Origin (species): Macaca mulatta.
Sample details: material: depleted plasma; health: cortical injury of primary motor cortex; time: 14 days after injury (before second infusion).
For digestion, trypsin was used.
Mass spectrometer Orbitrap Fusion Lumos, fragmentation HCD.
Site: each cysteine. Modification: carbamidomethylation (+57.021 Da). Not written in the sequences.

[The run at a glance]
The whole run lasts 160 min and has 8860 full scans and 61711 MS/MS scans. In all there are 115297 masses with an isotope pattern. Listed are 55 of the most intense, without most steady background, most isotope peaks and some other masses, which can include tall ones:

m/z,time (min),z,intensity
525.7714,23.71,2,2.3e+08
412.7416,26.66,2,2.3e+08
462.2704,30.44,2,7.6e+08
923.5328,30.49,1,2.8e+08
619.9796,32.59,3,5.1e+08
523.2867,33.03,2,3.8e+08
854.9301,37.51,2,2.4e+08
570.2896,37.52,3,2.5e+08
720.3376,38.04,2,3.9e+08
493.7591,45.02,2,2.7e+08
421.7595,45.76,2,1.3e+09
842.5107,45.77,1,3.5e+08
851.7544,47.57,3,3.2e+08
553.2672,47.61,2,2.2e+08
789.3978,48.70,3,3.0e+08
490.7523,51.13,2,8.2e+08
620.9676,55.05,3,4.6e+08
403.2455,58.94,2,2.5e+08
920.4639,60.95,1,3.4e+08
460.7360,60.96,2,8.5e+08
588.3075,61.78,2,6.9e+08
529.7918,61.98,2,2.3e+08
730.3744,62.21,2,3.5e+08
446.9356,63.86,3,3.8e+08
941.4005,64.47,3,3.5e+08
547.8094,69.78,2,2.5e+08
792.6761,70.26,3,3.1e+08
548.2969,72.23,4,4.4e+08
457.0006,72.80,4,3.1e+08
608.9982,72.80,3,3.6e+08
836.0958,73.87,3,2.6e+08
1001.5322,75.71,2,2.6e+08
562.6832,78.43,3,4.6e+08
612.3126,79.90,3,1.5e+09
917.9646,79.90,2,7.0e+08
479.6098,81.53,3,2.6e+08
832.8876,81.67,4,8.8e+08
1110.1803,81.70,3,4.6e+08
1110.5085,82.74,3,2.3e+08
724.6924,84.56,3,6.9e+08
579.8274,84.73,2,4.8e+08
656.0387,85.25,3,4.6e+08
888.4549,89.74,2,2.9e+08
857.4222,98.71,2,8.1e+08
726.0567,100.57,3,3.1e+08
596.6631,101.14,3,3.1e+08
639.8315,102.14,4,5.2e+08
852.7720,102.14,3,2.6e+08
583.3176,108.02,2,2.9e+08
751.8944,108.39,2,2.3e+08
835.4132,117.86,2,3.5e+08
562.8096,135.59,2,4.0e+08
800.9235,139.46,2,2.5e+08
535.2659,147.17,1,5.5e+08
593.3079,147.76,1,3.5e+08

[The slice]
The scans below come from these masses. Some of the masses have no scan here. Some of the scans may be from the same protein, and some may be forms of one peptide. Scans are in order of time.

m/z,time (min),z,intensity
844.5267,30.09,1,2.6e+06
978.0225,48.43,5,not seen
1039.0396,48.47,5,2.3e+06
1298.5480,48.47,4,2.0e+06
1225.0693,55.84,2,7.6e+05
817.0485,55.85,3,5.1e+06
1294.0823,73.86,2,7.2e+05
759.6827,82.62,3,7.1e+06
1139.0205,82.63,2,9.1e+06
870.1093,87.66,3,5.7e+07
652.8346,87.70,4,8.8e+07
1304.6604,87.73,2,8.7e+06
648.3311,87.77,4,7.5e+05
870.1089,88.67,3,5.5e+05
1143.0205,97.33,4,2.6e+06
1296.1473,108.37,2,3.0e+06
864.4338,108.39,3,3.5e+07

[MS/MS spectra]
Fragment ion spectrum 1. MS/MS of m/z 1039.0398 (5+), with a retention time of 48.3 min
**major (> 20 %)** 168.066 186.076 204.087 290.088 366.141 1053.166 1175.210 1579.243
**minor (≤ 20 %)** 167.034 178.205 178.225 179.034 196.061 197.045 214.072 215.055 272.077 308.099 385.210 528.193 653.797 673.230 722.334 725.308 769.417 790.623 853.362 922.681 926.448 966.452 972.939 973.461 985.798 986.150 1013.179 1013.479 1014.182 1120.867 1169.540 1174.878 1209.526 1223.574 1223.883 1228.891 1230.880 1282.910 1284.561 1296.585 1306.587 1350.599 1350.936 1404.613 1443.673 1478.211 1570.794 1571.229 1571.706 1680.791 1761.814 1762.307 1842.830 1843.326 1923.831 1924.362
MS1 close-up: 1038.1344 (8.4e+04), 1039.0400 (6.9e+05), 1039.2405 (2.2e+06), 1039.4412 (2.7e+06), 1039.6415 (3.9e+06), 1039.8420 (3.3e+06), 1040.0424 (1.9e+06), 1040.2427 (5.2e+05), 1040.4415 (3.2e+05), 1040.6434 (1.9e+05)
Ion assignments:
y5+	725.31
y6+ +Q	853.36
y7+ +L	966.45
y10+ +GAD	1209.53
y11+ +P	1306.59
y11++	653.80
y12++ +H	722.33
b6+	769.42
b6++	385.21
ox HexNAc-2H2O	168.07
ox HexNAc-H2O	186.08
ox HexNAc	204.09
ox NeuGc-H2O	290.09
ox NeuGc	308.10
ox HexHexNAc	366.14
ox Hex2HexNAc	528.19
Y1+++	1053.17
Y2+++	1120.87
Y3+++	1174.88
Y4+++	1228.89
Y5+++	1282.91
Y1++	1579.24
Y2++	1680.79
Y3++	1761.81
Y4++	1842.83
Y5++	1923.83
Y3+++ M+1	1175.21
Y3++ M+1	1762.31
Y4++ M+1	1843.33
Candidate peptides: {"SRYPHKPEINSTTHPGADLQENFCR + an N-glycan of composition HexNAc4Hex5NeuGc2 (+2236.762 Da) (site open)": "good"}
From: Prothrombin (EGK_06305, G7NDG8)

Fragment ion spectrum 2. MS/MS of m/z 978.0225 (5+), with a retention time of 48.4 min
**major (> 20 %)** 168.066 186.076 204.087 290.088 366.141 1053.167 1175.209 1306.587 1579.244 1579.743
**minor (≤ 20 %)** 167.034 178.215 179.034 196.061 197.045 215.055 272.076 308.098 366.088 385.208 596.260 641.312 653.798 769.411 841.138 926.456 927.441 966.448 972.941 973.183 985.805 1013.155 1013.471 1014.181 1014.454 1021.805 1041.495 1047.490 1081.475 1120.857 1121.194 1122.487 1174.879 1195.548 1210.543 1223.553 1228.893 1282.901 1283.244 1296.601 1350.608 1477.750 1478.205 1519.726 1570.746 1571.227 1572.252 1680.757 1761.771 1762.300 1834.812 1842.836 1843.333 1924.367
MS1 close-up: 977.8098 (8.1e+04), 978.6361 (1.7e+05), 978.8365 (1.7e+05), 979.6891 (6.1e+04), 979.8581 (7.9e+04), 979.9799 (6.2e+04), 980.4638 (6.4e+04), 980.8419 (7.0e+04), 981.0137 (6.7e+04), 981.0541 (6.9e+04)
Ion assignments: -
Candidate peptides: not identified

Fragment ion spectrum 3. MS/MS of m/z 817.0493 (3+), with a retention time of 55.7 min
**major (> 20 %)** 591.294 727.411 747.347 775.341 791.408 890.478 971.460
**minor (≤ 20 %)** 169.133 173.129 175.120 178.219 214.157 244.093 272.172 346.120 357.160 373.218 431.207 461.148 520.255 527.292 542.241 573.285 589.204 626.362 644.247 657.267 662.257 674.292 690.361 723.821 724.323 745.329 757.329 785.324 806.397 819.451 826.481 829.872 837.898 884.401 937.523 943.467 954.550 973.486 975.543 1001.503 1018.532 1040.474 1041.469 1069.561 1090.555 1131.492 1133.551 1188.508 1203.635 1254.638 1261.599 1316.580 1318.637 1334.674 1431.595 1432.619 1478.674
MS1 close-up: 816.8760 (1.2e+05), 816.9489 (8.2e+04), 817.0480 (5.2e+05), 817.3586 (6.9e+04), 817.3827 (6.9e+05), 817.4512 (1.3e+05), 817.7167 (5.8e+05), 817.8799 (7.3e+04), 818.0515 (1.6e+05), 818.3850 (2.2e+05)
Ion assignments:
y1+ +R	175.12
y2+ +P	272.17
y3+ +T	373.22
y4+ +M(+15.99)	520.26
y5+ +A	591.29
y6+ +V	690.36
y7+ +T	791.41
y8+ +V	890.48
y9+ +Q	1018.53
y10+ +D	1133.55
y12+ +GQ	1318.64
y13+ +C	1478.67
y15++ +PV	837.90
b5+	662.26
b6+ +I	775.34
b8+ +PV	971.46
b9+ +C	1131.49
b10+ +G	1188.51
b11+ +Q	1316.58
b12+ +D	1431.60
b14++ +QV	829.87
y5-CH4SO+	527.29
y5-H2O+	573.29
y6-CH4SO+	626.36
y7-CH4SO+	727.41
y8-CH4SO+	826.48
y9-NH3+	1001.50
y10-CH4SO+	1069.56
y12-CH4SO+	1254.64
b5-H2O+	644.25
b6-H2O+	757.33
a6+	747.35
a8+	943.47
internal QD	244.09
internal CGQ	346.12
internal PVC	357.16
internal CGQD	461.15
internal PVCGQ	542.24
internal PVCGQD	657.27
Candidate peptides: {"REECSIPVCGQDQVTVAM(+15.99)TPR": "firm"}
From: Prothrombin (EGK_06305, G7NDG8)

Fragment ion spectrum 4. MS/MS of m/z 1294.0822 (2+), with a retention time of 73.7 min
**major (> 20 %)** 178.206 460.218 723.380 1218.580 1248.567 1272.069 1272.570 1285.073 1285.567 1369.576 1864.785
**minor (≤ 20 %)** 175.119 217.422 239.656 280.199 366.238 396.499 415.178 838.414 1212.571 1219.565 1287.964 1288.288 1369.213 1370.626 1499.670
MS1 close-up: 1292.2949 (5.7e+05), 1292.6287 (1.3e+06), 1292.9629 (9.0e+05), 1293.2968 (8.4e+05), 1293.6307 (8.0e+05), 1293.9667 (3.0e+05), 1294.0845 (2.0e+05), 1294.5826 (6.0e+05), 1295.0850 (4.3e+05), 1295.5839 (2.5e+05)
Ion assignments:
y1+ +R	175.12
y6+	723.38
y7+ +D	838.41
y12+	1369.58
b4+	460.22
b11+	1218.58
b17+	1864.79
precursor-H2O++	1285.07
precursor-NH3++	1285.57
Candidate peptides: {"TSRDTLAACLEGNCAEDLGTNYR": "tentative"}
From: Prothrombin (EGK_06305, G7NDG8), if the peptide is right

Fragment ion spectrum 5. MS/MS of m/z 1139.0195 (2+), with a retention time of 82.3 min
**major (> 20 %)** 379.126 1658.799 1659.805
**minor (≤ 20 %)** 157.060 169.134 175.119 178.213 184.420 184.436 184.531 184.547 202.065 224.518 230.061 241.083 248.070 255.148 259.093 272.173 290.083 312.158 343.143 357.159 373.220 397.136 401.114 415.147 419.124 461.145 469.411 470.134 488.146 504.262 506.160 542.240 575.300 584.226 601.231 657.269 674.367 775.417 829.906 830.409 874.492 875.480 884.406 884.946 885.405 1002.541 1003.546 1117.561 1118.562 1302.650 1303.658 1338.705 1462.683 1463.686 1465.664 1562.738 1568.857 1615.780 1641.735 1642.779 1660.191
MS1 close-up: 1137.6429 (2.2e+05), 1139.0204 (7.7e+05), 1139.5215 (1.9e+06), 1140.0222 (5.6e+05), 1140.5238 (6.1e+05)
Compared with scan 3, the neutral mass is about 172.10 Da lighter. Recurring here: scan 3's y1+, y2+ and y3+.
Ion assignments:
y1+ +R	175.12
y2+ +P	272.17
y3+ +T	373.22
y4+ +M	504.26
y5+ +A	575.30
y6+ +V	674.37
y7+ +T	775.42
y8+ +V	874.49
y9+ +Q	1002.54
y10+ +D	1117.56
y12+ +GQ	1302.65
y13+ +C	1462.68
y15+ +PV	1658.80
y15++	829.91
b2+ +EE	259.09
b3+ +C	419.12
b4+ +S	506.16
y2-NH3+	255.15
b2-H2O+	241.08
b3-H2O+	401.11
b4-H2O+	488.15
b5-H2O+	601.23
internal PVC	357.16
internal CGQD	461.15
internal PVCGQ	542.24
internal PVCGQD	657.27
y9+ M+1	1003.55
Candidate peptides: {"EECSIPVCGQDQVTVAMTPR": "firm"}
From: Prothrombin (EGK_06305, G7NDG8)

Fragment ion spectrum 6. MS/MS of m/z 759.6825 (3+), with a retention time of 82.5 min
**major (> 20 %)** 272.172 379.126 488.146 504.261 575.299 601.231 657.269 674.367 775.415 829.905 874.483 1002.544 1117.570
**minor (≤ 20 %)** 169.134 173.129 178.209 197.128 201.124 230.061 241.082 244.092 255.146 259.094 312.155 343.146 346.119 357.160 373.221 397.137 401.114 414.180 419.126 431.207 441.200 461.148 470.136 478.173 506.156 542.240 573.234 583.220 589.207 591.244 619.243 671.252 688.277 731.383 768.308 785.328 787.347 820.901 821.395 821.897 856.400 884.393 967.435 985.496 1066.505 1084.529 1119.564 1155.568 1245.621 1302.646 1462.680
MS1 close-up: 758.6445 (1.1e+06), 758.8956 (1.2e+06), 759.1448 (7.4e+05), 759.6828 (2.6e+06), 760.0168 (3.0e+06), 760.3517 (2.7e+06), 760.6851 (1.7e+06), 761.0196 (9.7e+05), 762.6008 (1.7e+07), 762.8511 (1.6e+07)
The same neutral mass as scan 5, at another charge and at about the same time. Recurring here: that scan's y6+, y7+, y8+, y9+, y10+, y12+, y13+ and y15++.
Ion assignments:
y2+ +PR	272.17
y3+ +T	373.22
y4+ +M	504.26
y5+ +A	575.30
y6+ +V	674.37
y7+ +T	775.42
y8+ +V	874.48
y9+ +Q	1002.54
y10+ +D	1117.57
y11+ +Q	1245.62
y12+ +G	1302.65
y13+ +C	1462.68
y15++ +PV	829.91
b2+ +EE	259.09
b3+ +C	419.13
b4+ +S	506.16
b5+ +I	619.24
y2-NH3+	255.15
y15-H2O++	820.90
y15-NH3++	821.40
b2-H2O+	241.08
b3-H2O+	401.11
b4-H2O+	488.15
b5-H2O+	601.23
a5+	591.24
internal PV-CO	169.13
internal SI-CO	173.13
internal PV	197.13
internal SI	201.12
internal QD	244.09
internal CGQ	346.12
internal PVC	357.16
internal PVCG	414.18
internal CGQD	461.15
internal PVCGQ	542.24
internal PVCGQD	657.27
y15-NH3++ M+1	821.90
Candidate peptides: {"EECSIPVCGQDQVTVAMTPR": "firm"}
From: Prothrombin (EGK_06305, G7NDG8)

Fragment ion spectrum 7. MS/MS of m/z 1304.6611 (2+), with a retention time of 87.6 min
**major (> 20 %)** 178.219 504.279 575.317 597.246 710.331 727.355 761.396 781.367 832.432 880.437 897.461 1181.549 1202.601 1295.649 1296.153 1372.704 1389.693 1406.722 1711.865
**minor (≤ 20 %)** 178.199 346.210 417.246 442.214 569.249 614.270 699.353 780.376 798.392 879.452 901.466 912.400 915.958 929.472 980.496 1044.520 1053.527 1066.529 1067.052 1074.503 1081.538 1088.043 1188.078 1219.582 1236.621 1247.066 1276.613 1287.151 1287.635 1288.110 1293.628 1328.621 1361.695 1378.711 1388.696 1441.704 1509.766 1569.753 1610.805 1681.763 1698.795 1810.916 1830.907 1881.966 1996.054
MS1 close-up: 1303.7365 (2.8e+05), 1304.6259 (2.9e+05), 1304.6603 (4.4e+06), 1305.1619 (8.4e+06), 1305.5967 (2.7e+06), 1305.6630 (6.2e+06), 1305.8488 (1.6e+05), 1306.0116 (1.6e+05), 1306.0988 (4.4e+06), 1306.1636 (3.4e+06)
Ion assignments:
y3+ +QAK	346.21
y4+ +A	417.25
y5+ +S	504.28
y6+ +A	575.32
y7+ +W	761.40
y8+ +A	832.43
y11+ +PCL	1202.60
y13+ +GL	1372.70
y14+ +H	1509.77
y15+ +T	1610.81
y16+ +T	1711.87
y17+ +V	1810.92
y18+ +A	1881.97
b5+	614.27
b6+ +L	727.36
b7+ +A	798.39
b8+ +V	897.46
b11+ +TTH	1236.62
b12+ +G	1293.63
b13+ +L	1406.72
b5-NH3+	597.25
b6-NH3+	710.33
b7-H2O+	780.38
b7-NH3+	781.37
b8-H2O+	879.45
b8-NH3+	880.44
b9-H2O+	980.50
b10-H2O+	1081.54
b11-NH3+	1219.58
b12-NH3+	1276.61
b13-NH3+	1389.69
b17-NH3+	1830.91
b17-NH3++	915.96
b19-NH3++	1044.52
precursor-H2O++	1295.65
precursor-NH3++	1296.15
internal PCLA	442.21
Candidate peptides: {"QYQGHLAVTTHGLPCLAWASAQAK": "firm"}
From: Prothrombin (EGK_06305, G7NDG8)
Looks chimeric with: QRAACTQLHDFLQEYGTQGCQV, 2+, precursor 1305.60. Ions: b9+ 1066.53, b10+ 1181.55, b11+ 1328.62, b12+ 1441.70, b13+ 1569.75, b14+ 1698.80

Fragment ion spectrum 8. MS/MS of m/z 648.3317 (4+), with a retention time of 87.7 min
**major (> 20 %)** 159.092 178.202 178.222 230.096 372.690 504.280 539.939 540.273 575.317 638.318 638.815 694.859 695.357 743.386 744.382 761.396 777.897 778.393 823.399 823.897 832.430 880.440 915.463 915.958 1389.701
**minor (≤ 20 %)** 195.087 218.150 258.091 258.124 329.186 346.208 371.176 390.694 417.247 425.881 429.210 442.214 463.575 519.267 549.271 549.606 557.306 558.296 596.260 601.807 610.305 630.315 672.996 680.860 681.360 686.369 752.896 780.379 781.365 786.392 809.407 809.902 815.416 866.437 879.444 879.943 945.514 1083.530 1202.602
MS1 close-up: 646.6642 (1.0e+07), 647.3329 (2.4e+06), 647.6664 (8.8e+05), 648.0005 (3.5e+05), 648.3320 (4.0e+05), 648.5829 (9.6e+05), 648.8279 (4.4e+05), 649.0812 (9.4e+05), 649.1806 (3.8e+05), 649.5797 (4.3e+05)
Ion assignments:
y2+ +AK	218.15
y3+ +Q	346.21
y4+ +A	417.25
y5+ +S	504.28
y6+ +A	575.32
y7+ +W	761.40
y8+ +A	832.43
y9+ +L	945.51
y11+ +PC	1202.60
y11++	601.81
b12++	638.32
b12+++	425.88
b13++ +L	694.86
b13+++	463.58
b14++ +P	743.39
b15++ +C	823.40
b15+++	549.27
b16++ +L	879.94
b17++ +A	915.46
y3-NH3+	329.19
y6-H2O+	557.31
y6-NH3+	558.30
y7-NH3++	372.69
b5-H2O+	596.26
b7-H2O+	780.38
b7-NH3+	781.37
b7-H2O++	390.69
b8-H2O+	879.44
b8-NH3+	880.44
internal GH	195.09
internal PC-CO	230.10
internal PC	258.09
internal AW	258.12
internal LPC	371.18
internal PCLA	442.21
imm. W	159.09
b15+++ M+1	549.61
b12++ M+1	638.82
b17++ M+1	915.96
Candidate peptides: {"QYQGHLAVT(-18.01)THGLPCLAWASAQAK": "tentative", "QYQGHLAVTT(-18.01)HGLPCLAWASAQAK": "tentative"}
Positional isomers that this scan does not fully resolve.
From: Prothrombin (EGK_06305, G7NDG8)

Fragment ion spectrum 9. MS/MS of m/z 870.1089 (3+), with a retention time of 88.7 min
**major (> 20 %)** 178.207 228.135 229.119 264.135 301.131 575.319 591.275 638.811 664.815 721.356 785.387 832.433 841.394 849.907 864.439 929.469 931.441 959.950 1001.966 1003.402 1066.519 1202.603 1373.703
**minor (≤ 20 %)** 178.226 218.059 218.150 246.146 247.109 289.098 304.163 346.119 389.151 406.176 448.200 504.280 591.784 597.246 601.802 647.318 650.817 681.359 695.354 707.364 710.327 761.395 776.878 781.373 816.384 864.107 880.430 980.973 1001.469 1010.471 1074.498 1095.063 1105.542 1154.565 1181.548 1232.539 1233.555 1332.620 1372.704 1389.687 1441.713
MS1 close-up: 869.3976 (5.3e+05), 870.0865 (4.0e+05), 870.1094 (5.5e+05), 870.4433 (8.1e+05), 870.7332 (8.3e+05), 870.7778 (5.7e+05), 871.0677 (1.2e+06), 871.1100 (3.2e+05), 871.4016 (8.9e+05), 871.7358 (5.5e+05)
The same neutral mass as scan 7, in a different charge state. Recurring here: scan 7's y5+, y6+, y7+, y8+, y11+ and y13+.
Ion assignments:
y2+ +AK	218.15
y5+ +SAQ	504.28
y6+ +A	575.32
y7+ +W	761.40
y8+ +A	832.43
y10+ +CL	1105.54
y11+ +P	1202.60
y11++	601.80
y13+ +GL	1372.70
y21++	1095.06
b12++	647.32
b5-NH3+	597.25
b6-NH3+	710.33
b7-NH3+	781.37
b8-NH3+	880.43
b12-NH3++	638.81
b13-NH3+	1389.69
b13-NH3++	695.35
a2+	264.14
precursor-H2O+++	864.11
precursor-NH3+++	864.44
y13+ M+1	1373.70
Candidate peptides: {"QYQGHLAVTTHGLPCLAWASAQAK": "good"}
From: Prothrombin (EGK_06305, G7NDG8)
Looks chimeric with: QRAACTQLHDFLQEYGTQGCQV, 3+, precursor 870.73. Ions: y2+ 246.15, y3+ 406.18, b7+ 816.38, b8+ 929.47, b9+ 1066.52, b10+ 1181.55

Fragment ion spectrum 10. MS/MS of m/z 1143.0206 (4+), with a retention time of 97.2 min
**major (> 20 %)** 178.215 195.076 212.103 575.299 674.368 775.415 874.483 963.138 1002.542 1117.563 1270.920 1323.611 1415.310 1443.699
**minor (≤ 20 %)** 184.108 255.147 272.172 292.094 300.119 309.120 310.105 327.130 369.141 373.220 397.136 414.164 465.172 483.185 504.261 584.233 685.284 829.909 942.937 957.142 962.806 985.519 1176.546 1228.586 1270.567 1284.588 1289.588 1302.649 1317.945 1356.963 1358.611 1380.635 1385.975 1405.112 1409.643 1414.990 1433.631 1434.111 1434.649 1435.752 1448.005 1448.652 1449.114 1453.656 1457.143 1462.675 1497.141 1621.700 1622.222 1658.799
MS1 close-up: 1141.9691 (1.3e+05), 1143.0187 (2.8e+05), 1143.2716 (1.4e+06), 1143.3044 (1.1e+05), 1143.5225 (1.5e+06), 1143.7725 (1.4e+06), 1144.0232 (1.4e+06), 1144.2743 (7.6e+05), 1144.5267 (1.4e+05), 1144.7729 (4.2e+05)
Against scan 6, this peptide measures about 2292.03 Da heavier. Shared peaks include that scan's y6+, y7+, y8+, y9+, y10+, y12+, y13+ and y15++.
Ion assignments:
y2+ +PR	272.17
y3+ +T	373.22
y4+ +M	504.26
y5+ +A	575.30
y6+ +V	674.37
y7+ +T	775.42
y8+ +V	874.48
y9+ +Q	1002.54
y10+ +D	1117.56
y12+ +GQ	1302.65
y13+ +C	1462.68
y15+ +PV	1658.80
y15++	829.91
y25++	1443.70
y25+++	962.81
y33+++	1289.59
y35+++ +TT	1356.96
y36+++ +S	1385.98
y37+++ +S	1414.99
b2+ +NP	212.10
b3+ +D	327.13
b4+ +S	414.16
y2-NH3+	255.15
y9-NH3+	985.52
b2-NH3+	195.08
b3-H2O+	309.12
b3-NH3+	310.11
b4-NH3+	397.14
b5-H2O+	483.19
b6-H2O+	584.23
b7-H2O+	685.28
a2+	184.11
internal PDS	300.12
y25+++ M+1	963.14
Candidate peptides: {"NPDSSTTGPWCYTTDPTVRREECSIPVCGQDQVTVAMTPR": "good"}
From: Prothrombin (EGK_06305, G7NDG8)

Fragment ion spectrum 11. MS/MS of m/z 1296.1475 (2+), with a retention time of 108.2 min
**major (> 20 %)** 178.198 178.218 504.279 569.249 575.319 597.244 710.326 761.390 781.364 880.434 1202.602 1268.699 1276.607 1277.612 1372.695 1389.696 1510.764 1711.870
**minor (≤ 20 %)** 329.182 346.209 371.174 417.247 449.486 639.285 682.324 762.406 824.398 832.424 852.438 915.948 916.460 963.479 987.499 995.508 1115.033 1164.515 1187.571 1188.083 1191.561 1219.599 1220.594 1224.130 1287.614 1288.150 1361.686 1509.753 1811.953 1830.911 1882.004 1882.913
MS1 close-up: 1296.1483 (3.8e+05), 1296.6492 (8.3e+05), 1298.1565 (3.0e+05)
Against scan 9, this peptide measures about 17.02 Da lighter. Shared peaks include that scan's y5+, y6+, y7+, y8+, y11+ and y13+.
Ion assignments:
y3+ +QAK	346.21
y4+ +A	417.25
y5+ +S	504.28
y6+ +A	575.32
y7+ +W	761.39
y8+ +A	832.42
y11+ +PCL	1202.60
y13+ +GL	1372.70
y14+ +H	1509.75
y16+ +TT	1711.87
b5+	597.24
b6+ +L	710.33
b7+ +A	781.36
b8+ +V	880.43
b11+ +TTH	1219.60
b12+ +G	1276.61
b13+ +L	1389.70
b17+	1830.91
b17++	915.95
b22++	1187.57
y3-NH3+	329.18
b9-H2O+	963.48
b21-NH3++	1115.03
a5+	569.25
a8+	852.44
precursor-NH3++	1287.61
internal LPC	371.17
b22++ M+1	1188.08
b11+ M+1	1220.59
b12+ M+1	1277.61
y14+ M+1	1510.76
Candidate peptides: {"(-17.03)-QYQGHLAVTTHGLPCLAWASAQAK": "firm"}
From: Prothrombin (EGK_06305, G7NDG8)

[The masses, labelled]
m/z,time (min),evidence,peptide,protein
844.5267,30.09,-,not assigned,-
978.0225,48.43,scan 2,not assigned,-
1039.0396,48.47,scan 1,"SRYPHKPEINSTTHPGADLQENFCR plus an N-glycan of composition HexNAc4Hex5NeuGc2 (+2236.762 Da), site not determined",Prothrombin (G7NDG8)
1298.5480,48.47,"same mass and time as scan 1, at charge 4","SRYPHKPEINSTTHPGADLQENFCR plus an N-glycan of composition HexNAc4Hex5NeuGc2 (+2236.762 Da), site not determined",Prothrombin (G7NDG8)
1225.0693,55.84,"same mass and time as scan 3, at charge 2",REECSIPVCGQDQVTVAM(+15.99)TPR,Prothrombin (G7NDG8)
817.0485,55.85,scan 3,REECSIPVCGQDQVTVAM(+15.99)TPR,Prothrombin (G7NDG8)
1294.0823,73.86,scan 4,TSRDTLAACLEGNCAEDLGTNYR (uncertain),"Prothrombin (G7NDG8), if the peptide is right"
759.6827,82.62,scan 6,EECSIPVCGQDQVTVAMTPR,Prothrombin (G7NDG8)
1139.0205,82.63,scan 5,EECSIPVCGQDQVTVAMTPR,Prothrombin (G7NDG8)
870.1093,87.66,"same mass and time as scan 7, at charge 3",QYQGHLAVTTHGLPCLAWASAQAK,Prothrombin (G7NDG8)
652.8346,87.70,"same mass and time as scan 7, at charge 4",QYQGHLAVTTHGLPCLAWASAQAK,Prothrombin (G7NDG8)
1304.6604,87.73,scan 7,QYQGHLAVTTHGLPCLAWASAQAK,Prothrombin (G7NDG8)
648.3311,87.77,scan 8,QYQGHLAVT(-18.01)THGLPCLAWASAQAK (site uncertain),Prothrombin (G7NDG8)
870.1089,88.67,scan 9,QYQGHLAVTTHGLPCLAWASAQAK,Prothrombin (G7NDG8)
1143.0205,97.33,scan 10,NPDSSTTGPWCYTTDPTVRREECSIPVCGQDQVTVAMTPR,Prothrombin (G7NDG8)
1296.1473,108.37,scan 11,(-17.03)-QYQGHLAVTTHGLPCLAWASAQAK,Prothrombin (G7NDG8)
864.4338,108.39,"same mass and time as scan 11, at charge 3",(-17.03)-QYQGHLAVTTHGLPCLAWASAQAK,Prothrombin (G7NDG8)

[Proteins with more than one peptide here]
- Scans 1, 3, 5, 6, 7, 8, 9, 10 and 11: 5 peptides of Prothrombin (EGK_06305, G7NDG8). These scans cover residues 135-199 and 218-241 of its 620 residues. Scan 4 may belong here too.